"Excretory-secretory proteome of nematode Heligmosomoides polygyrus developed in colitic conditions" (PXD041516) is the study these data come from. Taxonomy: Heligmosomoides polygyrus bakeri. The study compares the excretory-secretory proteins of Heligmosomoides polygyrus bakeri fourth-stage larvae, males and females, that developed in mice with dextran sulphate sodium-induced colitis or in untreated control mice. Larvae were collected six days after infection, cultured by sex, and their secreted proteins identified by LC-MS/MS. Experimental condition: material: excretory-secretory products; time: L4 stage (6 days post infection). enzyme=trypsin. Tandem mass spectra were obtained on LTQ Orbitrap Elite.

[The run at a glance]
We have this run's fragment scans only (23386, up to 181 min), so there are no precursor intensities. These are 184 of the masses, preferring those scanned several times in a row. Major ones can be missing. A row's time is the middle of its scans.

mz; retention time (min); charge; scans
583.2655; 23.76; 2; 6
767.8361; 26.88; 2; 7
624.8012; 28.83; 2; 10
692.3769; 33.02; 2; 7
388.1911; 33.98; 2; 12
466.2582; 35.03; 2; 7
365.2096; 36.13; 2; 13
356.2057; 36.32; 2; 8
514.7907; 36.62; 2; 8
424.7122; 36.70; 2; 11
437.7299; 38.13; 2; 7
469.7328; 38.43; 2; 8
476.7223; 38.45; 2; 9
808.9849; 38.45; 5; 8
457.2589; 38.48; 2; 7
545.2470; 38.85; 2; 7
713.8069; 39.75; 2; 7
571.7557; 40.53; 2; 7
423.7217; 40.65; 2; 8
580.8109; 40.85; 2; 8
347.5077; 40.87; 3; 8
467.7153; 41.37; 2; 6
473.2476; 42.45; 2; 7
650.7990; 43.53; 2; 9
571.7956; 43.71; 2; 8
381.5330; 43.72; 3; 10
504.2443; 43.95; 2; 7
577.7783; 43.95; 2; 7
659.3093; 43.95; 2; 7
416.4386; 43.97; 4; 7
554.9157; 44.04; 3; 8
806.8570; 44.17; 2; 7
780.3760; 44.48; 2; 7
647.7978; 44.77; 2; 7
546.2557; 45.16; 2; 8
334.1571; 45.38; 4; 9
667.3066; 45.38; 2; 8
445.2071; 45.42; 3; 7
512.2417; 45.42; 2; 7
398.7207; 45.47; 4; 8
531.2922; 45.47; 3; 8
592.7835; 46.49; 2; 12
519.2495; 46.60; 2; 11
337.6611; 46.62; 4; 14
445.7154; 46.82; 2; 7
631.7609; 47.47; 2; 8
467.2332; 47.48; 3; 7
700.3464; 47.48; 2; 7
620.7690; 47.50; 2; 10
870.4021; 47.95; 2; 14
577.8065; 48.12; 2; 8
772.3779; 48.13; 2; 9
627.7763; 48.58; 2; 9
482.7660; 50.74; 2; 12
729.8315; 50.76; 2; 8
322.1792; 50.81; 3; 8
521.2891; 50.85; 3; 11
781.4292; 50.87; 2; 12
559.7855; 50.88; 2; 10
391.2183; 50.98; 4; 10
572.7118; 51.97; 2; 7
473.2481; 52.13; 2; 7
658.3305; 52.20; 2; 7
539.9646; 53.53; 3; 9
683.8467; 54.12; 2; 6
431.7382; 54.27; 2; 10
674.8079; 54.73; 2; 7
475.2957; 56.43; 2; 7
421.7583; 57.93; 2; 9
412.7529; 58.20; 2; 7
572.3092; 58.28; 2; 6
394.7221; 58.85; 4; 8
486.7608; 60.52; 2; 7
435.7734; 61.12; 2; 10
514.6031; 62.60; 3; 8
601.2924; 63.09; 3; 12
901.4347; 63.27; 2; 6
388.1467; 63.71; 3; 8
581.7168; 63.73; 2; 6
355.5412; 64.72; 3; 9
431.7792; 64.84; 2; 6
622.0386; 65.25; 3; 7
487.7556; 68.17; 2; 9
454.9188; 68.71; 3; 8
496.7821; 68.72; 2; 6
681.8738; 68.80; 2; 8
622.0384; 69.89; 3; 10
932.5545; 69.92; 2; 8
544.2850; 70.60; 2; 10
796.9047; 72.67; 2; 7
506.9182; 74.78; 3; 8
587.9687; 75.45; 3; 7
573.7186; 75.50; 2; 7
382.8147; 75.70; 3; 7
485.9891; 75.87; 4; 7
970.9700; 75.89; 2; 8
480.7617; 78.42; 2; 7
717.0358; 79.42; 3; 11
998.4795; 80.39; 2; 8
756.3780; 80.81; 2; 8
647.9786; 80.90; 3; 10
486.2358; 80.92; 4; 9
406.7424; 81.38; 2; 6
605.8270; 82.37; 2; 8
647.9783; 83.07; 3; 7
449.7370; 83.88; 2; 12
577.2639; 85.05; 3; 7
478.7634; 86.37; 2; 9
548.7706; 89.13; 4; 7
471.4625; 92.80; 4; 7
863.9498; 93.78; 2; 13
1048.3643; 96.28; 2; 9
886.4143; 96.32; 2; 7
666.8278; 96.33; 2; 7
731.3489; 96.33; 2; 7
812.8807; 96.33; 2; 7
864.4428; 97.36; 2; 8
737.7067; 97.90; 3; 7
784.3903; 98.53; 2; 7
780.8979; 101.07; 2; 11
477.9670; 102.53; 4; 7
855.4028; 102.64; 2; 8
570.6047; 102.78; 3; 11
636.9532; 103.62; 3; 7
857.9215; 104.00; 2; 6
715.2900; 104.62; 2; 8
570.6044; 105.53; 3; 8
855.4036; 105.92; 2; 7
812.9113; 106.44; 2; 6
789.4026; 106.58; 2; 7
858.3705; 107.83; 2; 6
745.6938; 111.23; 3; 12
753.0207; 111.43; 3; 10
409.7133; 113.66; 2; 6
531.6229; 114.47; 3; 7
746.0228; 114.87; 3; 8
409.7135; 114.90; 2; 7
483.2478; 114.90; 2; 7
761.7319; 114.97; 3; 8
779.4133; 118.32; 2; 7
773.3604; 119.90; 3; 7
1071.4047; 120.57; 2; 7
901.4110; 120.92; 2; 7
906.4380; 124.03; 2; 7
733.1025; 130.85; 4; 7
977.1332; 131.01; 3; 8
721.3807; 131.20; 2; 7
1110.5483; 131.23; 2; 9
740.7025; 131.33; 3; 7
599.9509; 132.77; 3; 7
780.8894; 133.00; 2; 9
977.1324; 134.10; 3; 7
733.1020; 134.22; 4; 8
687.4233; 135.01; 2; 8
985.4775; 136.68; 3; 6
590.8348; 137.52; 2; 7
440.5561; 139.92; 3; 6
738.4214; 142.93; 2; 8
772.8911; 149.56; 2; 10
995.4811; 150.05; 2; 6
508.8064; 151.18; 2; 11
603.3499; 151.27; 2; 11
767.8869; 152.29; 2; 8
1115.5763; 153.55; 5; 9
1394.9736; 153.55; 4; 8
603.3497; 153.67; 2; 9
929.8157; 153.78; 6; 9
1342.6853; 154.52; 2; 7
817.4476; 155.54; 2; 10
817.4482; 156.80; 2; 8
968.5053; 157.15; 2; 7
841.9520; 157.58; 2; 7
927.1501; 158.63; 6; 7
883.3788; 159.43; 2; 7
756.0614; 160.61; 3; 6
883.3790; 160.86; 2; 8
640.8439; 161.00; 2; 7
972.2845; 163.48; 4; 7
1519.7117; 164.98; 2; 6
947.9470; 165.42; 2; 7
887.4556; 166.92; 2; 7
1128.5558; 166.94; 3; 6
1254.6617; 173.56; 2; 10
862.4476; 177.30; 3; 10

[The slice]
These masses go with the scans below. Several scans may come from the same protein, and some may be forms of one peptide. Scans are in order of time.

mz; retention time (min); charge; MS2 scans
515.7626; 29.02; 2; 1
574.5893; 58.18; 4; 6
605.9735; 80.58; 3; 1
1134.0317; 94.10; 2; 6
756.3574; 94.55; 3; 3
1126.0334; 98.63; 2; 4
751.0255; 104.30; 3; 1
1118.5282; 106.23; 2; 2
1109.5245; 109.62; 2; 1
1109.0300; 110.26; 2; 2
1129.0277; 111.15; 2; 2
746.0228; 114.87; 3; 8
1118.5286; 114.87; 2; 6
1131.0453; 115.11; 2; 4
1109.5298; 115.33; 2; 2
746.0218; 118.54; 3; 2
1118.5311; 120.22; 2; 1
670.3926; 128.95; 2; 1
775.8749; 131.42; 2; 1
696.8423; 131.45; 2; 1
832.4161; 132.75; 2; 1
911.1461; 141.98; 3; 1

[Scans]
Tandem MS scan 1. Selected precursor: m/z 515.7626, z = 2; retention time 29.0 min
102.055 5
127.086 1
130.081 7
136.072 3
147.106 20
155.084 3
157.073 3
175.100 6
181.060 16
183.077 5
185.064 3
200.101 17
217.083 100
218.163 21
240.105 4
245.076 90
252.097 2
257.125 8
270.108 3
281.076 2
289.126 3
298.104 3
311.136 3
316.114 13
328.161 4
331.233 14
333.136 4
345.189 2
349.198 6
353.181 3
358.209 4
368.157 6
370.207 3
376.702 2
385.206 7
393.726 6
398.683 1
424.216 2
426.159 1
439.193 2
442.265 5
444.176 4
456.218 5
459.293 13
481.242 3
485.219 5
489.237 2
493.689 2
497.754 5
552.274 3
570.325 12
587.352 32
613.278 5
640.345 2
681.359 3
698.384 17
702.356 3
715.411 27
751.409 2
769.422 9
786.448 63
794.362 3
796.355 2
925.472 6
Sequences that fit:
1) DEAQQQLAK | confident, 99%
Ion assignments: immonium E = 102.055 | int(AQ) = 200.101 | a2 = 217.083 | b2 = 245.076 | int(QQ) = 257.125 | b3-H2O = 298.104 | b3 = 316.114 | int(AQQ) = 328.161 | y3 = 331.233 | y6^2 = 358.209 | int(QQL) = 370.207 | y7^2 = 393.726 | b4-H2O = 426.159 | y4-NH3 = 442.265 | b4 = 444.176 | int(AQQQ) = 456.218 | y4 = 459.293 | y5-NH3 = 570.325 | y5 = 587.352 | y6-NH3 = 698.384 | y6 = 715.411 | y7-NH3 = 769.422 | y7 = 786.448 | b7-NH3 = 796.355

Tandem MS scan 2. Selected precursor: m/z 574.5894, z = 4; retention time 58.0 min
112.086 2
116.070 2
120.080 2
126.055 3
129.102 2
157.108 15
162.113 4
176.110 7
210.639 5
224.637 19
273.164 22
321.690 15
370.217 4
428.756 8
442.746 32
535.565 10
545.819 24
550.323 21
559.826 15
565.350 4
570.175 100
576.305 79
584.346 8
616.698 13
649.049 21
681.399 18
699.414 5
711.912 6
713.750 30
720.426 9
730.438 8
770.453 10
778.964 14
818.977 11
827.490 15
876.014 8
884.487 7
Sequences that fit: unknown

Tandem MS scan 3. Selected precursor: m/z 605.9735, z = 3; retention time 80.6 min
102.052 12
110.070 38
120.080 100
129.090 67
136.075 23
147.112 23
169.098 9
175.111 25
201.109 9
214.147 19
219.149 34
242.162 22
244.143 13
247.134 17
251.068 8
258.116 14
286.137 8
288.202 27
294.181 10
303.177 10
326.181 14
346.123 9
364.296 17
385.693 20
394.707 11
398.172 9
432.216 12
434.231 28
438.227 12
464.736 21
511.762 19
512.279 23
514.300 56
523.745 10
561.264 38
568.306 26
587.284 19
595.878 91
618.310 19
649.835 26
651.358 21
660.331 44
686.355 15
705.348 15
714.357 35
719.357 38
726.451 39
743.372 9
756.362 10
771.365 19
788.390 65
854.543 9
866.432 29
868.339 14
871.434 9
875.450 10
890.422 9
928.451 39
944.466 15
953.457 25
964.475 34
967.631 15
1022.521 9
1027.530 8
Sequences that fit:
1) VPFGGEVGQGVQVEEQR selected as M+1 | confident, 99%
Ion assignments: immonium F = 120.080 | int(GEV) = 286.137 | y2 = 303.177 | y6-H2O^2 = 385.693 | y3 = 432.216 | y4 = 561.264 | b6 = 587.284 | y5 = 660.331 | b7 = 686.355 | b8 = 743.372 | y6-NH3 = 771.365 | y6 = 788.390 | b9 = 871.434 | b10 = 928.451 | b11 = 1027.530

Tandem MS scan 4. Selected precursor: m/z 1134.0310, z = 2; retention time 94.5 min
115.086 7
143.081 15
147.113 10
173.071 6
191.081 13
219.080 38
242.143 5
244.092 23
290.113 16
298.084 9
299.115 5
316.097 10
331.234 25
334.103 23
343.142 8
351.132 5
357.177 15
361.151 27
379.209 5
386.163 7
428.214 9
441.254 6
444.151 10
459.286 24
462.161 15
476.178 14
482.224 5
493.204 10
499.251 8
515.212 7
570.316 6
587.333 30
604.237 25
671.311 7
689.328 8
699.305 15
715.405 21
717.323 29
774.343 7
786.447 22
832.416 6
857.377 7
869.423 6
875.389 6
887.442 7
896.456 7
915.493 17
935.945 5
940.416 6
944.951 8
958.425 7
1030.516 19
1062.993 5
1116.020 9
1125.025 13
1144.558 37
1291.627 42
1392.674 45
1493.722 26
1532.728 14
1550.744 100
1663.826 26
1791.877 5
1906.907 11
Compared with scan 1, the neutral mass is about 1236.54 Da heavier. Recurring here: that scan's y3, y6 and y7.
Sequences that fit:
1) AAW(+31.99)DQLGTTFNDEAQQQLAK | fairly confident, 90%
Ion assignments: a2 = 115.086 | b2 = 143.081 | y1 = 147.113 | int(DQ) = 244.092 | int(AW(+31.99)) = 290.113 | y3 = 331.234 | int(W(+31.99)D) = 334.103 | b3-H2O = 343.142 | int(DQL) = 357.177 | b3 = 361.151 | int(W(+31.99)DQ) = 462.161 | b4 = 476.178 | b5 = 604.237 | a6 = 689.328 | b6-H2O = 699.305 | y6 = 715.405 | b6 = 717.323 | b7 = 774.343 | y7 = 786.447 | y15^2 = 832.416 | b8-H2O = 857.377 | b8 = 875.389 | y16-H2O^2 = 887.442 | y8 = 915.493 | y17-H2O^2 = 944.951 | b9-H2O = 958.425 | y9 = 1030.516 | y18^2 = 1062.993 | p-H2O^2 = 1125.025 | y10 = 1144.558 | y11 = 1291.627 | y12 = 1392.674 | y13 = 1493.722 | y14-H2O = 1532.728 | y14 = 1550.744 | y15 = 1663.826 | y16 = 1791.877 | y17 = 1906.907

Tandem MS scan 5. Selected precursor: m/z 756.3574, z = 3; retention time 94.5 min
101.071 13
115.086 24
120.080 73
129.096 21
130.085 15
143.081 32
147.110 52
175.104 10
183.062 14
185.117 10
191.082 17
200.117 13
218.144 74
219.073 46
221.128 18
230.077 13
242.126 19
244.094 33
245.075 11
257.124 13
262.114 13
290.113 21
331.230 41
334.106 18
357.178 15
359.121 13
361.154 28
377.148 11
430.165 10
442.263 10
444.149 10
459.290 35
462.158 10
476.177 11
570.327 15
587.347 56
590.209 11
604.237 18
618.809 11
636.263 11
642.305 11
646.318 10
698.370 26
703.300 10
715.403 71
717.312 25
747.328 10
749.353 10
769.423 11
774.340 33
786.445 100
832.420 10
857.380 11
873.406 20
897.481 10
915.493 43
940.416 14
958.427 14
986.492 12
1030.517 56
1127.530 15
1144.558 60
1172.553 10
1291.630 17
Same neutral mass as scan 4, in a different charge state and at about the same time. The peaks in common include that scan's y3, y6, y7, y8, y9, y10, y11 and y15^2.
Sequences that fit:
1) AAW(+31.99)DQLGTTFNDEAQQQLAK | fairly confident, 90%
Ion assignments: immonium Q = 101.071 | a2 = 115.086 | immonium F = 120.080 | y1-NH3 = 130.085 | b2 = 143.081 | y1 = 147.110 | int(ND) = 230.077 | int(DQ) = 244.094 | int(DE) = 245.075 | int(QQ) = 257.124 | int(AW(+31.99)) = 290.113 | y3 = 331.230 | int(W(+31.99)D) = 334.106 | int(DQL) = 357.178 | int(NDE) = 359.121 | b3 = 361.154 | int(FND) = 377.148 | y4-NH3 = 442.263 | y4 = 459.290 | int(W(+31.99)DQ) = 462.158 | b4 = 476.177 | y5-NH3 = 570.327 | y5 = 587.347 | b5 = 604.237 | y11^2 = 646.318 | y6-NH3 = 698.370 | y6 = 715.403 | b6 = 717.312 | y7-NH3 = 769.423 | b7 = 774.340 | y7 = 786.445 | y15^2 = 832.420 | b8-H2O = 857.380 | y8-H2O = 897.481 | y8 = 915.493 | b9-H2O = 958.427 | y9 = 1030.517 | y10-NH3 = 1127.530 | y10 = 1144.558 | y11 = 1291.630

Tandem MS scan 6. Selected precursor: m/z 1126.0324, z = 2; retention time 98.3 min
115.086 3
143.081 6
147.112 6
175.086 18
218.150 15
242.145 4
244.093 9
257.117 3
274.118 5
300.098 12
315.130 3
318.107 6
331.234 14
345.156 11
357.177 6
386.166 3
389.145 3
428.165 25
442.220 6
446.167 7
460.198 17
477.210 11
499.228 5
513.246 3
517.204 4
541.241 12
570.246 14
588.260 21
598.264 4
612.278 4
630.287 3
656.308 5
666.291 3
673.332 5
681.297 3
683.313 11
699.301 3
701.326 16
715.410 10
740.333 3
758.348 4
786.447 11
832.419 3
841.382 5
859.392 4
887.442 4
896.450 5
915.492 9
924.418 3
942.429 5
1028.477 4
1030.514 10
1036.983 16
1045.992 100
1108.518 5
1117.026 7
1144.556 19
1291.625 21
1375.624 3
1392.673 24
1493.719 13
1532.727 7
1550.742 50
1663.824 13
Compared with scan 4, the neutral mass is about 16.00 Da lighter. Recurring here: that scan's y9, y10, y11, y12, y13, y14, y15 and y15^2. Moved by the same mass: scan 4's b3 to 345.156, b6 to 701.326, b7 to 758.348, b8 to 859.392.
Sequences that fit:
1) AAW(+15.99)DQLGTTFNDEAQQQLAK | fairly confident, 90%
Ion assignments: a2 = 115.086 | b2 = 143.081 | y1 = 147.112 | y2 = 218.150 | int(DQ) = 244.093 | int(AW(+15.99)) = 274.118 | int(W(+15.99)D) = 318.107 | y3 = 331.234 | b3 = 345.156 | int(DQL) = 357.177 | int(AW(+15.99)D) = 389.145 | int(W(+15.99)DQ) = 446.167 | int(AW(+15.99)DQ) = 517.204 | a6 = 673.332 | b6-H2O = 683.313 | b6 = 701.326 | y6 = 715.410 | b7-H2O = 740.333 | b7 = 758.348 | y7 = 786.447 | y15^2 = 832.419 | b8-H2O = 841.382 | b8 = 859.392 | y16-H2O^2 = 887.442 | y16^2 = 896.450 | y8 = 915.492 | b9-H2O = 942.429 | y9 = 1030.514 | y18-H2O^2 = 1045.992 | p-H2O^2 = 1117.026 | y10 = 1144.556 | y11 = 1291.625 | y12 = 1392.673 | y13 = 1493.719 | y14-H2O = 1532.727 | y14 = 1550.742 | y15 = 1663.824

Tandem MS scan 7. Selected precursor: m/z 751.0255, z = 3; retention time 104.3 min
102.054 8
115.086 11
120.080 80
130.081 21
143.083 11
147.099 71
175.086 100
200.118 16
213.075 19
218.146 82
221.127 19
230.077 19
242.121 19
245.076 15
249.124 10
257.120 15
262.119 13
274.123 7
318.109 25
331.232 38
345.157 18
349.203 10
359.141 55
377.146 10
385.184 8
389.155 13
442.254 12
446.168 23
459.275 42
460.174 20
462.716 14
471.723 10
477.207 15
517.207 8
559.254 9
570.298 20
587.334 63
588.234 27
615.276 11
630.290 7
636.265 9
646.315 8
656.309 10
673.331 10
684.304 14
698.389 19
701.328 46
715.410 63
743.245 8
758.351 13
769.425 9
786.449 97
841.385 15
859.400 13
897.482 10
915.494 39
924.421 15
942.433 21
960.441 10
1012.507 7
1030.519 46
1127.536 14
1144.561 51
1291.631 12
The same neutral mass as scan 6, in a different charge state, but 6 min later. The peaks in common include that scan's y2, y3, y6, y7, y8, y9, y10 and y11.
Sequences that fit:
1) AAW(+15.99)DQLGTTFNDEAQQQLAK | fairly confident, 90%
Ion assignments: immonium E = 102.054 | a2 = 115.086 | immonium F = 120.080 | b2 = 143.083 | y2 = 218.146 | int(TF-CO) = 221.127 | int(ND) = 230.077 | int(DE) = 245.076 | int(TF) = 249.124 | int(FN) = 262.119 | int(W(+15.99)D) = 318.109 | y3 = 331.232 | b3 = 345.157 | int(FND) = 377.146 | int(QQQ) = 385.184 | int(W(+15.99)DQ) = 446.168 | b4 = 460.174 | int(AW(+15.99)DQ) = 517.207 | int(W(+15.99)DQL) = 559.254 | b5 = 588.234 | y11^2 = 646.315 | a6 = 673.331 | b6-NH3 = 684.304 | y6-NH3 = 698.389 | b6 = 701.328 | y6 = 715.410 | b7 = 758.351 | y7-NH3 = 769.425 | y7 = 786.449 | b8-H2O = 841.385 | b8 = 859.400 | y8-H2O = 897.482 | y8 = 915.494 | b9-H2O = 942.433 | b9 = 960.441 | y9-H2O = 1012.507 | y9 = 1030.519 | y10-NH3 = 1127.536 | y10 = 1144.561 | y11 = 1291.631

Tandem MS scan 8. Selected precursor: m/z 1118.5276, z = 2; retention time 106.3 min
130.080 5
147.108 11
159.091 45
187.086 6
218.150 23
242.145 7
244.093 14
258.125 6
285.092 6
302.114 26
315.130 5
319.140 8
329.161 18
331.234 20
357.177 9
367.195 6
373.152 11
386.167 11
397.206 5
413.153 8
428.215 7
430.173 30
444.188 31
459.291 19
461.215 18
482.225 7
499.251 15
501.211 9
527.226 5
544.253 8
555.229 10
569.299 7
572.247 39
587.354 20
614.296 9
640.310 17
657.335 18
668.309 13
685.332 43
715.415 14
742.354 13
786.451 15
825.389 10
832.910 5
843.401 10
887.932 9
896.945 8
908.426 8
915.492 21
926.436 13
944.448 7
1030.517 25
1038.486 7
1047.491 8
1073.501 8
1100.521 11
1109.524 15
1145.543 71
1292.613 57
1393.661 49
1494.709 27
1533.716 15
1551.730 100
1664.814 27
Compared with scan 6, this peptide measures about 15.01 Da lighter. Recurring here: that scan's y2, y3, y6, y7, y8 and y9.
Sequences that fit:
1) AAWDQLGTTFN(+0.98)DEAQQQLAK | confident, 99%
Ion assignments: immonium W = 159.091 | y2 = 218.150 | int(DQ) = 244.093 | int(AW) = 258.125 | int(WD) = 302.114 | b3 = 329.161 | y3 = 331.234 | int(DQL) = 357.177 | int(AWD) = 373.152 | int(WDQ) = 430.173 | b4 = 444.188 | y4 = 459.291 | int(AWDQ) = 501.211 | a5 = 544.253 | b5 = 572.247 | y5 = 587.354 | a6 = 657.335 | b6-NH3 = 668.309 | b6 = 685.332 | y6 = 715.415 | b7 = 742.354 | y7 = 786.451 | b8-H2O = 825.389 | y15^2 = 832.910 | b8 = 843.401 | y16-H2O^2 = 887.932 | y16^2 = 896.945 | y8 = 915.492 | b9-H2O = 926.436 | b9 = 944.448 | y9 = 1030.517 | y18-H2O^2 = 1038.486 | y18^2 = 1047.491 | b10-H2O = 1073.501 | p-H2O^2 = 1109.524 | y10 = 1145.543 | y11 = 1292.613 | y12 = 1393.661 | y13 = 1494.709 | y14-H2O = 1533.716 | y14 = 1551.730 | y15 = 1664.814

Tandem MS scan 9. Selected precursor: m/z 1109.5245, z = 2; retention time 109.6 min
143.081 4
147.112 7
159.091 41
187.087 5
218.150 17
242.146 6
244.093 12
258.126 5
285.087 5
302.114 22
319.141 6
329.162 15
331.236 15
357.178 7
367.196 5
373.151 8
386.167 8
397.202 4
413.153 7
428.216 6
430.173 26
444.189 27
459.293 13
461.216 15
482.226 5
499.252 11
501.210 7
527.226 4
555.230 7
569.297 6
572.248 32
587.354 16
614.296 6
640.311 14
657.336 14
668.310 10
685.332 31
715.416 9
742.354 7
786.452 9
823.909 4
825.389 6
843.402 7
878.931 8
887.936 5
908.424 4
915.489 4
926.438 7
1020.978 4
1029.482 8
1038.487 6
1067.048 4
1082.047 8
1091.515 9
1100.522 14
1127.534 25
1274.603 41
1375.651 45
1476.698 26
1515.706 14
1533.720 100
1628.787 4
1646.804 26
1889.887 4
Compared with scan 8, the neutral mass is about 18.01 Da lighter. Shared peaks include that scan's b8, y2, y3, y4, y5, y6, y7 and y8. Shifted by that mass: scan 8's y10 to 1127.534, y11 to 1274.603, y12 to 1375.651, y13 to 1476.698, y14 to 1533.720.
Sequences that fit:
1) AAWDQLGTTFN(-17.03)DEAQQQLAK | leaning, 75%
Ion assignments: b2 = 143.081 | y1 = 147.112 | immonium W = 159.091 | y2 = 218.150 | int(DQ) = 244.093 | int(AW) = 258.126 | int(WD) = 302.114 | b3 = 329.162 | y3 = 331.236 | int(DQL) = 357.178 | int(AWD) = 373.151 | int(WDQ) = 430.173 | b4 = 444.189 | y4 = 459.293 | int(AWDQ) = 501.210 | b5 = 572.248 | y5 = 587.354 | a6 = 657.336 | b6-NH3 = 668.310 | b6 = 685.332 | y6 = 715.416 | b7 = 742.354 | y7 = 786.452 | y15^2 = 823.909 | b8-H2O = 825.389 | b8 = 843.402 | y16-H2O^2 = 878.931 | y16^2 = 887.936 | y8 = 915.489 | b9-H2O = 926.438 | y18-H2O^2 = 1029.482 | y18^2 = 1038.487 | b10 = 1091.515 | p-H2O^2 = 1100.522 | y10 = 1127.534 | y11 = 1274.603 | y12 = 1375.651 | y13 = 1476.698 | y14-H2O = 1515.706 | y14 = 1533.720 | y15-H2O = 1628.787 | y15 = 1646.804 | y17 = 1889.887

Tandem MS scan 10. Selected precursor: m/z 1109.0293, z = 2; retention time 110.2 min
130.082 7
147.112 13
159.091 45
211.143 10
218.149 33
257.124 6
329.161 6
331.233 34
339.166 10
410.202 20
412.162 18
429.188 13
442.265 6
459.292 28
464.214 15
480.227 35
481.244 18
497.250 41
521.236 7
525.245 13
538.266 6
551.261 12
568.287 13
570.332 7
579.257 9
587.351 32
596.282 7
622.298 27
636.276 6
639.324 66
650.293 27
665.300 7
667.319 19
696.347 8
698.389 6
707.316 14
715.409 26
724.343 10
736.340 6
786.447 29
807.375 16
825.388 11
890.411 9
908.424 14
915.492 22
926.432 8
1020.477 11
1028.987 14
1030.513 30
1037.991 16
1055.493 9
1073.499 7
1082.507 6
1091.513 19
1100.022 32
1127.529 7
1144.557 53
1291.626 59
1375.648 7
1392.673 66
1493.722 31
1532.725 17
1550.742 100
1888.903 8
Relative to scan 8, the neutral mass is about 19.00 Da lighter. Shared peaks include that scan's y2, y3, y4, y5, y6, y7, y8 and y9. Shifted by that mass, divided by the ion's charge: scan 8's y18^2 to 1037.991.
Sequences that fit:
1) AAWD(-18.01)QLGTTFNDEAQQQLAK | fairly confident, 85%
Ion assignments: y1 = 147.112 | immonium W = 159.091 | y2 = 218.149 | int(QQ) = 257.124 | b3 = 329.161 | y3 = 331.233 | int(D(-18.01)QL) = 339.166 | int(WD(-18.01)Q) = 412.162 | y4-NH3 = 442.265 | y4 = 459.292 | int(TTFN) = 464.214 | int(WD(-18.01)QL) = 525.245 | y5 = 587.351 | a6 = 639.324 | b6-NH3 = 650.293 | b6 = 667.319 | a7 = 696.347 | y6-NH3 = 698.389 | b7-NH3 = 707.316 | y6 = 715.409 | b7 = 724.343 | y7 = 786.447 | b8-H2O = 807.375 | b8 = 825.388 | b9-H2O = 908.424 | y8 = 915.492 | b9 = 926.432 | y18-H2O^2 = 1028.987 | y9 = 1030.513 | y18^2 = 1037.991 | b10-H2O = 1055.493 | b10 = 1073.499 | p-H2O^2 = 1100.022 | y10-NH3 = 1127.529 | y10 = 1144.557 | y11 = 1291.626 | y12-NH3 = 1375.648 | y12 = 1392.673 | y13 = 1493.722 | y14-H2O = 1532.725 | y14 = 1550.742 | y17 = 1888.903

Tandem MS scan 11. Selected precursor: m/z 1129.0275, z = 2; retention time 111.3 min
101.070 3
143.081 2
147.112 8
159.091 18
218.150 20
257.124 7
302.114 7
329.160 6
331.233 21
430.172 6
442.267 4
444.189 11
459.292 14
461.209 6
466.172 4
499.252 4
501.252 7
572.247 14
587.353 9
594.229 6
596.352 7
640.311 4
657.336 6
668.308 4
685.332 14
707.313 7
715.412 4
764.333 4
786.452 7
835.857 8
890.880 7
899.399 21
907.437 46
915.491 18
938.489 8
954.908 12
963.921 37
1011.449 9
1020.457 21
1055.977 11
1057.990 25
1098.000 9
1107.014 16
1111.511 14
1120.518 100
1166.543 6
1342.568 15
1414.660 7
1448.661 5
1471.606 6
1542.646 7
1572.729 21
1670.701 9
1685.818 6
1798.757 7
Compared with scan 7, the neutral mass is about 5.99 Da heavier. The peaks in common include that scan's b2, y2, y3, y6, y7 and y8.
Sequences that fit:
1) AAWDQLGTTFNDEAQQQLAK and a sodium ion in place of a proton (+21.982 Da), position not fixed by the fragments | fairly confident, 90%
Ion assignments: immonium Q = 101.070 | b2 = 143.081 | y1 = 147.112 | immonium W = 159.091 | y2 = 218.150 | int(QQ) = 257.124 | int(WD) = 302.114 | b3 = 329.160 | y3 = 331.233 | int(WDQ) = 430.172 | y4-NH3 = 442.267 | b4 = 444.189 | y4 = 459.292 | b5 = 572.247 | y5 = 587.353 | a6 = 657.336 | b6-NH3 = 668.308 | b6 = 685.332 | y6 = 715.412 | y7 = 786.452 | y16^2 = 907.437 | y8 = 915.491 | y18^2 = 1057.990 | p-NH3^2 = 1120.518 | y10 = 1166.543 | b12 = 1342.568 | y12 = 1414.660 | b13 = 1471.606 | b14 = 1542.646 | y14 = 1572.729 | b15 = 1670.701 | y15 = 1685.818 | b16 = 1798.757

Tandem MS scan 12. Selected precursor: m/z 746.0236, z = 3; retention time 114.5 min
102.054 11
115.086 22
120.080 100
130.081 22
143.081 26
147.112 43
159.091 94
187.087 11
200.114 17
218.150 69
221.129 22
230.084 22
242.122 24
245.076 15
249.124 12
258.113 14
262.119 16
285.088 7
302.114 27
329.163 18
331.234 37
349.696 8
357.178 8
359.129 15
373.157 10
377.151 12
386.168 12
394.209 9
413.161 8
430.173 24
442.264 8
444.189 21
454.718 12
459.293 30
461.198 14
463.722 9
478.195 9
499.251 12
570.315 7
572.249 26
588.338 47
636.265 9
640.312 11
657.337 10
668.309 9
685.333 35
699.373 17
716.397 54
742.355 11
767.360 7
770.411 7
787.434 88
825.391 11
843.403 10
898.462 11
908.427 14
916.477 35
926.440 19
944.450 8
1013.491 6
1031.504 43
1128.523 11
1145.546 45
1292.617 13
The same neutral mass as scan 8, at another charge, but 8 min later. A modification may sit on another residue here, which would move the fragments between the two sites. The peaks in common include scan 8's b7, b8, b9, y2, y3, y4, y10 and y11.
Sequences that fit:
1) AAWDQLGTTFNDEAQQ(+0.98)QLAK | fairly confident, 95%
Ion assignments: immonium E = 102.054 | a2 = 115.086 | immonium F = 120.080 | b2 = 143.081 | y1 = 147.112 | immonium W = 159.091 | y2 = 218.150 | int(TF-CO) = 221.129 | int(DE) = 245.076 | int(TF) = 249.124 | int(FN) = 262.119 | int(WD) = 302.114 | b3 = 329.163 | y3 = 331.234 | int(DQL) = 357.178 | int(QQ(+0.98)Q) = 386.168 | int(WDQ) = 430.173 | y4-NH3 = 442.264 | b4 = 444.189 | y4 = 459.293 | int(TFND) = 478.195 | int(QQ(+0.98)QL) = 499.251 | b5 = 572.249 | y5 = 588.338 | a6 = 657.337 | b6-NH3 = 668.309 | b6 = 685.333 | y6-NH3 = 699.373 | y6 = 716.397 | b7 = 742.355 | y14-H2O^2 = 767.360 | y7-NH3 = 770.411 | y7 = 787.434 | b8-H2O = 825.391 | b8 = 843.403 | y8-H2O = 898.462 | y8 = 916.477 | b9-H2O = 926.440 | b9 = 944.450 | y9-H2O = 1013.491 | y9 = 1031.504 | y10-NH3 = 1128.523 | y10 = 1145.546 | y11 = 1292.617

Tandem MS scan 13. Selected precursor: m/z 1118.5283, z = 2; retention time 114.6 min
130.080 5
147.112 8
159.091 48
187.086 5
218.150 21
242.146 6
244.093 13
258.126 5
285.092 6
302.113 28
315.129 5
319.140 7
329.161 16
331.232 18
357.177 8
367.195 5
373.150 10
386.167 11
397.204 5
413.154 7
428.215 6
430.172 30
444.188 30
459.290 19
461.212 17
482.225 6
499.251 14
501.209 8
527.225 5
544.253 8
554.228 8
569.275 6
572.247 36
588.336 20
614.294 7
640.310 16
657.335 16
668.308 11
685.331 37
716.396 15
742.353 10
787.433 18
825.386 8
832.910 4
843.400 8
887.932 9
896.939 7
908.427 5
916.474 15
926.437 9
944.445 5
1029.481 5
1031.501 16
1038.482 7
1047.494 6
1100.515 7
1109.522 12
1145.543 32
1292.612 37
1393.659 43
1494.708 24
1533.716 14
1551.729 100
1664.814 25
Same precursor as scan 8, but 8 min later. A modification may sit on another residue here, which would move the fragments between the two sites. The peaks in common include scan 8's y11, y12, y13, y14, y15, y15^2, y16^2 and y18^2.
Sequences that fit:
1) AAWDQLGTTFNDEAQQ(+0.98)QLAK | fairly confident, 95%
Ion assignments: y1 = 147.112 | immonium W = 159.091 | y2 = 218.150 | int(DQ) = 244.093 | int(WD) = 302.113 | b3 = 329.161 | y3 = 331.232 | int(DQL) = 357.177 | int(AWD) = 373.150 | int(QQ(+0.98)Q) = 386.167 | int(WDQ) = 430.172 | b4 = 444.188 | y4 = 459.290 | int(QQ(+0.98)QL) = 499.251 | int(AWDQ) = 501.209 | a5 = 544.253 | b5 = 572.247 | y5 = 588.336 | a6 = 657.335 | b6-NH3 = 668.308 | b6 = 685.331 | y6 = 716.396 | b7 = 742.353 | y7 = 787.433 | b8-H2O = 825.386 | y15^2 = 832.910 | b8 = 843.400 | y16-H2O^2 = 887.932 | y16^2 = 896.939 | y8 = 916.474 | b9-H2O = 926.437 | b9 = 944.445 | y9 = 1031.501 | y18-H2O^2 = 1038.482 | y18^2 = 1047.494 | p-H2O^2 = 1109.522 | y10 = 1145.543 | y11 = 1292.612 | y12 = 1393.659 | y13 = 1494.708 | y14-H2O = 1533.716 | y14 = 1551.729 | y15 = 1664.814

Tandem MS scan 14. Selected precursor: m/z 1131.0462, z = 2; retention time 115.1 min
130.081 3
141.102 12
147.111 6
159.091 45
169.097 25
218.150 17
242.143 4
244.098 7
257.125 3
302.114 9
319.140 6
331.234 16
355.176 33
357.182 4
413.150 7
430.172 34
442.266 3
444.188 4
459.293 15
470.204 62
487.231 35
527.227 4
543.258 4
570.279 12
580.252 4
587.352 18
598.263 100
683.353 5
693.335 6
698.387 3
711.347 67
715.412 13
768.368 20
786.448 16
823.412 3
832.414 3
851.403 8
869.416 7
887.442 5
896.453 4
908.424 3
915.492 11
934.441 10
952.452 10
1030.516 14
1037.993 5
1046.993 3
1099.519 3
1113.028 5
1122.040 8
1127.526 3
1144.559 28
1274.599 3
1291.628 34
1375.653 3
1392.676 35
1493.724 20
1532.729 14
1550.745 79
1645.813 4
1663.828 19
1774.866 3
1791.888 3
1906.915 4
Against scan 11, this peptide measures about 4.04 Da heavier. Shared peaks include scan 11's y1, y2, y3, y4, y5, y6, y7 and y8.
Sequences that fit:
1) (+26.02)-AAWDQLGTTFNDEAQQQLAK | fairly confident, 85%
Ion assignments: a2 = 141.102 | y1 = 147.111 | immonium W = 159.091 | b2 = 169.097 | y2 = 218.150 | int(QQ) = 257.125 | int(WD) = 302.114 | y3 = 331.234 | b3 = 355.176 | int(WDQ) = 430.172 | y4-NH3 = 442.266 | y4 = 459.293 | b4 = 470.204 | int(WDQL) = 543.258 | b5-H2O = 580.252 | y5 = 587.352 | b5 = 598.263 | a6 = 683.353 | b6-H2O = 693.335 | y6-NH3 = 698.387 | b6 = 711.347 | y6 = 715.412 | b7 = 768.368 | y7 = 786.448 | y15-H2O^2 = 823.412 | y15^2 = 832.414 | b8-H2O = 851.403 | b8 = 869.416 | y16-H2O^2 = 887.442 | y16^2 = 896.453 | y8 = 915.492 | b9-H2O = 952.452 | y9 = 1030.516 | y18-H2O^2 = 1037.993 | y18^2 = 1046.993 | b10-H2O = 1099.519 | p-H2O^2 = 1122.040 | y10-NH3 = 1127.526 | y10 = 1144.559 | y11-NH3 = 1274.599 | y11 = 1291.628 | y12-NH3 = 1375.653 | y12 = 1392.676 | y13 = 1493.724 | y14-H2O = 1532.729 | y14 = 1550.745 | y15-H2O = 1645.813 | y15 = 1663.828 | y16-NH3 = 1774.866 | y16 = 1791.888 | y17 = 1906.915

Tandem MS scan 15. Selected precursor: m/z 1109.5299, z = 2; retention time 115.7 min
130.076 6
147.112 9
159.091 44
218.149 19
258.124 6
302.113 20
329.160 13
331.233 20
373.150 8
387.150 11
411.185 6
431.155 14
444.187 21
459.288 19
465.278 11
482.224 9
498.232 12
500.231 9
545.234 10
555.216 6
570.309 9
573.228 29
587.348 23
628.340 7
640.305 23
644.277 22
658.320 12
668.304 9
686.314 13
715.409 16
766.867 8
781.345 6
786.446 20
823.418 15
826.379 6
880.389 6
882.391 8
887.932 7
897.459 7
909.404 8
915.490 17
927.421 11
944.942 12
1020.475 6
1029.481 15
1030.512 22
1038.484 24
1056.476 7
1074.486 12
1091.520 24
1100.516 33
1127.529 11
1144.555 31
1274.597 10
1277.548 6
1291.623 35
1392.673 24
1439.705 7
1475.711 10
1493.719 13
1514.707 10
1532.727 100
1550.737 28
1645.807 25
Sequences that fit:
1) AAWDQ(-17.03)LGTTFNDEAQQQLAK | tentative, 40%
Ion assignments: y1 = 147.112 | immonium W = 159.091 | y2 = 218.149 | int(AW) = 258.124 | int(WD) = 302.113 | b3 = 329.160 | y3 = 331.233 | int(AWD) = 373.150 | b4 = 444.187 | y4 = 459.288 | b5 = 555.216 | y5 = 587.348 | a6 = 640.305 | b6 = 668.304 | y6 = 715.409 | y14-H2O^2 = 766.867 | y7 = 786.446 | y15-H2O^2 = 823.418 | b8 = 826.379 | y16^2 = 887.932 | b9-H2O = 909.404 | y8 = 915.490 | b9 = 927.421 | y18-H2O^2 = 1029.481 | y9 = 1030.512 | y18^2 = 1038.484 | b10-H2O = 1056.476 | b10 = 1074.486 | p-H2O^2 = 1100.516 | y10-NH3 = 1127.529 | y10 = 1144.555 | y11-NH3 = 1274.597 | y11 = 1291.623 | y12 = 1392.673 | y13-H2O = 1475.711 | y13 = 1493.719 | y14-H2O = 1532.727 | y14 = 1550.737 | y15-H2O = 1645.807

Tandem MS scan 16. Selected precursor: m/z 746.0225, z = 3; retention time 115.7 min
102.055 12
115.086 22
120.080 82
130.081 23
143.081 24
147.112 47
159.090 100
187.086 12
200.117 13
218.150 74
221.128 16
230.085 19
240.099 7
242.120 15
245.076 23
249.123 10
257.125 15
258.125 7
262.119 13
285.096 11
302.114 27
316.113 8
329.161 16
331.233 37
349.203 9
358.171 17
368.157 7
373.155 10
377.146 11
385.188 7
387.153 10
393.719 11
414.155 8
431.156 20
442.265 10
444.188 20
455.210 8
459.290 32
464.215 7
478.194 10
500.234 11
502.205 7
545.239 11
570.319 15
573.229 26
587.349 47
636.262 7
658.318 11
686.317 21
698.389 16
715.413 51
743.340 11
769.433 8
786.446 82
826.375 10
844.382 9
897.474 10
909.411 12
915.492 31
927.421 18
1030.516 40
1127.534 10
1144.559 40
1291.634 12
The same precursor as scan 12. A modification may sit on another residue here, which would move the fragments between the two sites. Shared peaks include scan 12's b2, b3, b4, y1, y2, y3 and y4.
Sequences that fit:
1) AAWDQ(+0.98)LGTTFNDEAQQQLAK | confident, 99%
Ion assignments: immonium E = 102.055 | a2 = 115.086 | immonium F = 120.080 | b2 = 143.081 | y1 = 147.112 | immonium W = 159.090 | y2 = 218.150 | int(TF-CO) = 221.128 | int(DQ(+0.98)) = 245.076 | int(TF) = 249.123 | int(QQ) = 257.125 | int(AW) = 258.125 | int(FN) = 262.119 | int(WD) = 302.114 | int(DEA) = 316.113 | b3 = 329.161 | y3 = 331.233 | int(FND) = 377.146 | int(WDQ(+0.98)) = 431.156 | y4-NH3 = 442.265 | b4 = 444.188 | y4 = 459.290 | int(TTFN) = 464.215 | int(TFND) = 478.194 | a5 = 545.239 | y5-NH3 = 570.319 | b5 = 573.229 | y5 = 587.349 | a6 = 658.318 | b6 = 686.317 | y6-NH3 = 698.389 | y6 = 715.413 | b7 = 743.340 | y7-NH3 = 769.433 | y7 = 786.446 | b8-H2O = 826.375 | b8 = 844.382 | y8-H2O = 897.474 | y8 = 915.492 | b9-H2O = 927.421 | y9 = 1030.516 | y10-NH3 = 1127.534 | y10 = 1144.559 | y11 = 1291.634

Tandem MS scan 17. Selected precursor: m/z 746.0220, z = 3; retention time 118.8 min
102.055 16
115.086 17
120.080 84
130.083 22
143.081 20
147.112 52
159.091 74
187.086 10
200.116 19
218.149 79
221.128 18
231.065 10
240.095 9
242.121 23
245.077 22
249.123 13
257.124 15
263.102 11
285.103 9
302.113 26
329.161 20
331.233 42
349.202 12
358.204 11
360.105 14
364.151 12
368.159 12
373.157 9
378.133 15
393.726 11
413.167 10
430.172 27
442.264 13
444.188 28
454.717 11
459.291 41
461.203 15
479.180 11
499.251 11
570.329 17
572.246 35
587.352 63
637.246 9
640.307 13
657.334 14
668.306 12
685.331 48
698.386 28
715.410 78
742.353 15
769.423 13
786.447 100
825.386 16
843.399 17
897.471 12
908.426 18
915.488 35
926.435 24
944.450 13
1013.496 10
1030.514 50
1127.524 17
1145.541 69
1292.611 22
Same precursor as scan 16, but 3 min later. A modification may sit on another residue here, which would move the fragments between the two sites. The peaks in common include that scan's y2, y3, y4, y5, y6, y7, y8 and y9.
Sequences that fit:
1) AAWDQLGTTFN(+0.98)DEAQQQLAK | confident, 99%
Ion assignments: immonium E = 102.055 | a2 = 115.086 | immonium F = 120.080 | b2 = 143.081 | y1 = 147.112 | immonium W = 159.091 | y2 = 218.149 | int(TF-CO) = 221.128 | int(DE) = 245.077 | int(TF) = 249.123 | int(QQ) = 257.124 | int(FN(+0.98)) = 263.102 | int(WD) = 302.113 | b3 = 329.161 | y3 = 331.233 | y6^2 = 358.204 | int(N(+0.98)DE) = 360.105 | int(TFN(+0.98)) = 364.151 | y7^2 = 393.726 | int(WDQ) = 430.172 | y4-NH3 = 442.264 | b4 = 444.188 | y4 = 459.291 | int(TFN(+0.98)D) = 479.180 | y5-NH3 = 570.329 | b5 = 572.246 | y5 = 587.352 | a6 = 657.334 | b6-NH3 = 668.306 | b6 = 685.331 | y6-NH3 = 698.386 | y6 = 715.410 | b7 = 742.353 | y7-NH3 = 769.423 | y7 = 786.447 | b8-H2O = 825.386 | b8 = 843.399 | y8-H2O = 897.471 | y8 = 915.488 | b9-H2O = 926.435 | b9 = 944.450 | y9-NH3 = 1013.496 | y9 = 1030.514 | y10-H2O = 1127.524 | y10 = 1145.541 | y11 = 1292.611

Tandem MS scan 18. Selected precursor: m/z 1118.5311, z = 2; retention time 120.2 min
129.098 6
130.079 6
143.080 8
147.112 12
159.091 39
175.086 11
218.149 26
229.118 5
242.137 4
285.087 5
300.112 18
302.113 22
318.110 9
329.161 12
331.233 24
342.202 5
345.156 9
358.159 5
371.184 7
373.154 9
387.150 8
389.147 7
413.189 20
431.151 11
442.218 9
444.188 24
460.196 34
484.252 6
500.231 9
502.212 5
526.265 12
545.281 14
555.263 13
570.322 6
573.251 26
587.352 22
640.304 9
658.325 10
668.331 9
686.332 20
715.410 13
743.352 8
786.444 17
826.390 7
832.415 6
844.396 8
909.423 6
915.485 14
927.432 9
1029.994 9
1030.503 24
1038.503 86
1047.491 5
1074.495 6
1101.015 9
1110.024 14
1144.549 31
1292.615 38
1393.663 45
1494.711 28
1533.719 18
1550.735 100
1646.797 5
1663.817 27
Same neutral mass as scan 12, at another charge, but 6 min later. A modification may sit on another residue here, which would move the fragments between the two sites. Shared peaks include scan 12's b2, b3, b4, y1, y2 and y3.
Sequences that fit:
1) AAWDQ(+0.98)LGTTFNDEAQQQLAK | fairly confident, 90%
Ion assignments: b2 = 143.080 | y1 = 147.112 | immonium W = 159.091 | y2 = 218.149 | int(WD) = 302.113 | b3 = 329.161 | y3 = 331.233 | int(DQ(+0.98)L) = 358.159 | b4 = 444.188 | y5-NH3 = 570.322 | y5 = 587.352 | y6 = 715.410 | y7 = 786.444 | y15^2 = 832.415 | b8 = 844.396 | y8 = 915.485 | b9-H2O = 927.432 | y9 = 1030.503 | y18-H2O^2 = 1038.503 | y18^2 = 1047.491 | b10-H2O = 1074.495 | p-NH3^2 = 1110.024 | y10 = 1144.549 | y14-NH3 = 1533.719 | y14 = 1550.735 | y15-NH3 = 1646.797 | y15 = 1663.817

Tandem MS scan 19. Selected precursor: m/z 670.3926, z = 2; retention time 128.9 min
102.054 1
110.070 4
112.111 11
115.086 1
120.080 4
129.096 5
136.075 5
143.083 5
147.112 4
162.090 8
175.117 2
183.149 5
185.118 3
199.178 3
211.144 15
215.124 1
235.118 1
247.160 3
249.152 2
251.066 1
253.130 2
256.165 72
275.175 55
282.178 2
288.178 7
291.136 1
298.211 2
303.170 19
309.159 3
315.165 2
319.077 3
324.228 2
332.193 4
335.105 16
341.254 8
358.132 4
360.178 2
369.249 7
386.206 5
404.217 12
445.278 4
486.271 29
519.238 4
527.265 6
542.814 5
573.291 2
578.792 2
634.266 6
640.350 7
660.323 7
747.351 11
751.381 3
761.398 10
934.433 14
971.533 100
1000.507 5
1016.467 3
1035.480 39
Sequences that fit:
1) AALLPLANMIQGK | confident, 99%
Ion assignments: a2 = 115.086 | b2 = 143.083 | y1 = 147.112 | int(LP-CO) = 183.149 | int(LP) = 211.144 | b3 = 256.165 | int(ALL) = 298.211 | y3-NH3 = 315.165 | int(LLP) = 324.228 | y3 = 332.193 | a4 = 341.254 | b4 = 369.249 | y4 = 445.278 | y9^2 = 486.271 | int(PLANM) = 527.265 | y10^2 = 542.814 | int(PLANMI) = 640.350 | y7 = 761.398 | y9 = 971.533

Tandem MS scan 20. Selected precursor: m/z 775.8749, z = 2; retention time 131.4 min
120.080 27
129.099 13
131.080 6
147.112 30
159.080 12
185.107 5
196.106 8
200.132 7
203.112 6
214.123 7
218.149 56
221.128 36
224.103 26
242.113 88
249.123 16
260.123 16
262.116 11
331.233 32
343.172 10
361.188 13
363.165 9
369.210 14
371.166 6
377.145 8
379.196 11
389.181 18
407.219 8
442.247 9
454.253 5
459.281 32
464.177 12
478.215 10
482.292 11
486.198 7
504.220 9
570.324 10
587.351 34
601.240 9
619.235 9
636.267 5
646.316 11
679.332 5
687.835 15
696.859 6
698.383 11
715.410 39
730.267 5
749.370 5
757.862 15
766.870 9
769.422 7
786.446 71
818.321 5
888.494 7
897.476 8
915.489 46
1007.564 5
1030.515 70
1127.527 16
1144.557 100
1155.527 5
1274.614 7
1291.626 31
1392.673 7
Relative to scan 1, the neutral mass is about 520.22 Da heavier. Shared peaks include scan 1's y3, y5, y6 and y7.
Sequences that fit:
1) GTTFNDEAQQQLAK | confident, 99%
Ion assignments: immonium F = 120.080 | a2 = 131.080 | y1 = 147.112 | y2 = 218.149 | int(TF-CO) = 221.128 | b3-H2O = 242.113 | int(TF) = 249.123 | b3 = 260.123 | int(FN) = 262.116 | y3 = 331.233 | int(TFN) = 363.165 | int(FND) = 377.145 | b4-H2O = 389.181 | y5-NH3 = 570.324 | y5 = 587.351 | b6-NH3 = 619.235 | b6 = 636.267 | y11^2 = 646.316 | y12-H2O^2 = 687.835 | y6-NH3 = 698.383 | y6 = 715.410 | p-H2O^2 = 766.870 | y7-NH3 = 769.422 | y7 = 786.446 | y8-H2O = 897.476 | y8 = 915.489 | y9 = 1030.515 | y10-NH3 = 1127.527 | y10 = 1144.557 | y11 = 1291.626 | y12 = 1392.673

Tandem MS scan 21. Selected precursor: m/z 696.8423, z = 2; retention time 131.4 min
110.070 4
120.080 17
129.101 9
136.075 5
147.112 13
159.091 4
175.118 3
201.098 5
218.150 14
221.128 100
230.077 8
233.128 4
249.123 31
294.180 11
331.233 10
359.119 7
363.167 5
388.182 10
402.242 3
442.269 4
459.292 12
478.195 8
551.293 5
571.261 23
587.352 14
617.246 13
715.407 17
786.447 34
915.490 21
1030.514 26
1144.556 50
Against scan 20, this peptide measures about 158.07 Da lighter. The peaks in common include that scan's y2, y3, y5, y6, y7, y8, y9 and y10. Shifted by that mass: scan 20's b6 to 478.195 (b4 here).
Sequences that fit:
1) TFNDEAQQQLAK | confident, 99%
Ion assignments: immonium F = 120.080 | y1-H2O = 129.101 | y1 = 147.112 | y2 = 218.150 | a2 = 221.128 | int(ND) = 230.077 | b2 = 249.123 | y3 = 331.233 | int(NDE) = 359.119 | b3 = 363.167 | y4-NH3 = 442.269 | y4 = 459.292 | b4 = 478.195 | y5 = 587.352 | y6 = 715.407 | y7 = 786.447 | y8 = 915.490 | y9 = 1030.514 | y10 = 1144.556

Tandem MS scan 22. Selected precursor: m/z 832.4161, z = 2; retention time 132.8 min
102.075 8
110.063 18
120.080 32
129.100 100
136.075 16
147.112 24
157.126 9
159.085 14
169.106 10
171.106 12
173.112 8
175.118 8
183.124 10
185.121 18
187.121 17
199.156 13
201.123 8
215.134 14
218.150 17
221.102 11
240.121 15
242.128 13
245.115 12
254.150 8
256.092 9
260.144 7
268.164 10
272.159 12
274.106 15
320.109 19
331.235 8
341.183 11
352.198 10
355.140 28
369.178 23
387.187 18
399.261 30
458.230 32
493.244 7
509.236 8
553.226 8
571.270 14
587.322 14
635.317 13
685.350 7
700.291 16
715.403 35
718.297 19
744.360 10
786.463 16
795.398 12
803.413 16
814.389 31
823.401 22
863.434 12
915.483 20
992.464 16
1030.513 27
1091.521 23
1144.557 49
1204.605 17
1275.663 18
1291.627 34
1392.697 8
Relative to scan 20, the neutral mass is about 113.08 Da heavier. Recurring here: that scan's y1, y2, y3, y6, y8, y9, y10 and y11.
Sequences that fit:
1) LGTTFNDEAQQQLAK | confident, 99%
Ion assignments: immonium F = 120.080 | y1-H2O = 129.100 | y1 = 147.112 | y2-NH3 = 201.123 | y2 = 218.150 | b3-H2O = 254.150 | b3 = 272.159 | y3 = 331.235 | y6 = 715.403 | p-H2O^2 = 823.401 | y8 = 915.483 | y9 = 1030.513 | y10 = 1144.557 | y11 = 1291.627

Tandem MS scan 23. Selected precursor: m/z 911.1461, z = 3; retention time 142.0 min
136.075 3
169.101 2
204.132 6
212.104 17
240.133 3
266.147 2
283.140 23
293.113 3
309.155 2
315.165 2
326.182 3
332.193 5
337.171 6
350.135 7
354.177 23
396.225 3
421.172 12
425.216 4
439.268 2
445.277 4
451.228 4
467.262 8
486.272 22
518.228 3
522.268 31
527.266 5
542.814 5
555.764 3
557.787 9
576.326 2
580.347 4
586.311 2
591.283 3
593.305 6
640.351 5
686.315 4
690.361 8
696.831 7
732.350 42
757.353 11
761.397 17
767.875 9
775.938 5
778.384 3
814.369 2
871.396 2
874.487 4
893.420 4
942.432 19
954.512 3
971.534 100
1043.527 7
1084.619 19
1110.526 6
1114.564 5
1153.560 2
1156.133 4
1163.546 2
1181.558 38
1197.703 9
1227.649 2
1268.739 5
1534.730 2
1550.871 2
Against scan 19, this peptide measures about 1391.65 Da heavier. Recurring here: that scan's y3, y4, y7, y9, y9^2 and y10^2. Moved by the same mass: that scan's b2 to 1534.730 (b18 here).
Sequences that fit:
1) YEGAPPAAGGAPAAPNAALLPLANMIQGK | confident, 99%
Ion assignments: immonium Y = 136.075 | y2 = 204.132 | int(PN) = 212.104 | int(PAA) = 240.133 | int(APN) = 283.140 | b2 = 293.113 | y3-NH3 = 315.165 | y3 = 332.193 | y6-NH3^2 = 337.171 | b3 = 350.135 | int(AAPN) = 354.177 | int(PLAN) = 396.225 | b4 = 421.172 | int(PAAGGA) = 425.216 | y4 = 445.277 | int(PAAPN) = 451.228 | int(PNAAL) = 467.262 | y9^2 = 486.272 | b5 = 518.228 | int(PAAPNA) = 522.268 | int(PLANM) = 527.266 | y10^2 = 542.814 | int(PNAALL) = 580.347 | int(PLANMI) = 640.351 | b7 = 686.315 | y6 = 690.361 | b8 = 757.353 | y7 = 761.397 | y15^2 = 775.938 | b9 = 814.369 | b10 = 871.396 | y8 = 874.487 | b11 = 942.432 | y9-NH3 = 954.512 | y9 = 971.534 | y10 = 1084.619 | b13 = 1110.526 | a14 = 1153.560 | y25^2 = 1156.133 | b14-H2O = 1163.546 | b14 = 1181.558 | y11 = 1197.703 | y12 = 1268.739 | b18 = 1534.730 | y15 = 1550.871

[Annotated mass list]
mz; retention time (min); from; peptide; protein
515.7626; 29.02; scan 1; DEAQQQLAK; GLOBIN domain-containing protein (A0A183G0G6)
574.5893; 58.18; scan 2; no label; -
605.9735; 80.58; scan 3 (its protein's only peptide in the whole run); VPFGGEVGQGVQVEEQR selected as M+1; Reverse transcriptase domain-containing protein (A0A183FMI4) (rests on one peptide)
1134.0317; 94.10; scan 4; AAW(+31.99)DQLGTTFNDEAQQQLAK; GLOBIN domain-containing protein (A0A183G0G6)
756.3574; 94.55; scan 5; AAW(+31.99)DQLGTTFNDEAQQQLAK; GLOBIN domain-containing protein (A0A183G0G6)
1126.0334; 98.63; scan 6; AAW(+15.99)DQLGTTFNDEAQQQLAK; GLOBIN domain-containing protein (A0A183G0G6)
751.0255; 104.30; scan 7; AAW(+15.99)DQLGTTFNDEAQQQLAK; GLOBIN domain-containing protein (A0A183G0G6)
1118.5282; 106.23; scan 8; AAWDQLGTTFN(+0.98)DEAQQQLAK; GLOBIN domain-containing protein (A0A183G0G6)
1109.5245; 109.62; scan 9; AAWDQLGTTFN(-17.03)DEAQQQLAK (uncertain); GLOBIN domain-containing protein (A0A183G0G6), if the peptide is right
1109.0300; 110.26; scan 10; AAWD(-18.01)QLGTTFNDEAQQQLAK; GLOBIN domain-containing protein (A0A183G0G6)
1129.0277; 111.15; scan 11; AAWDQLGTTFNDEAQQQLAK with a sodium ion in place of a proton (+21.982 Da); the site is not settled; GLOBIN domain-containing protein (A0A183G0G6)
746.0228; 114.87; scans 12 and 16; AAWDQ(+0.98)LGTTFNDEAQQQLAK; GLOBIN domain-containing protein (A0A183G0G6)
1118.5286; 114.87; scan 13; AAWDQLGTTFNDEAQQ(+0.98)QLAK; GLOBIN domain-containing protein (A0A183G0G6)
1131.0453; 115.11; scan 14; (+26.02)-AAWDQLGTTFNDEAQQQLAK; GLOBIN domain-containing protein (A0A183G0G6)
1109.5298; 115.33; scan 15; AAWDQ(-17.03)LGTTFNDEAQQQLAK (only a guess); GLOBIN domain-containing protein (A0A183G0G6), if the peptide is right
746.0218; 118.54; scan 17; AAWDQLGTTFN(+0.98)DEAQQQLAK; GLOBIN domain-containing protein (A0A183G0G6)
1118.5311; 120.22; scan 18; AAWDQ(+0.98)LGTTFNDEAQQQLAK; GLOBIN domain-containing protein (A0A183G0G6)
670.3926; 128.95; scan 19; AALLPLANMIQGK; Venom allergen/ancylostoma secreted protein-like 1 isoform 4 (G4XWW6)
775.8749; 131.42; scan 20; GTTFNDEAQQQLAK; GLOBIN domain-containing protein (A0A183G0G6)
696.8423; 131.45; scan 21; TFNDEAQQQLAK; GLOBIN domain-containing protein (A0A183G0G6)
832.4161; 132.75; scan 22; LGTTFNDEAQQQLAK; GLOBIN domain-containing protein (A0A183G0G6)
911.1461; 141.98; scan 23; YEGAPPAAGGAPAAPNAALLPLANMIQGK; Venom allergen/ancylostoma secreted protein-like 1 isoform 4 (G4XWW6)

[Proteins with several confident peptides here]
- Scans 1, 4, 5, 6, 7, 8, 10, 11, 12, 13, 14, 16, 17, 18, 20, 21 and 22: 5 peptides of GLOBIN domain-containing protein (HPBE_LOCUS14590, A0A183G0G6). These scans cover residues 151-170 of its 176 residues. Scans 9 and 15 may belong here too.
- Scans 19 and 23: 2 peptides of Venom allergen/ancylostoma secreted protein-like 1 isoform 4 (G4XWW6). These scans cover residues 143-171 of its 459 residues.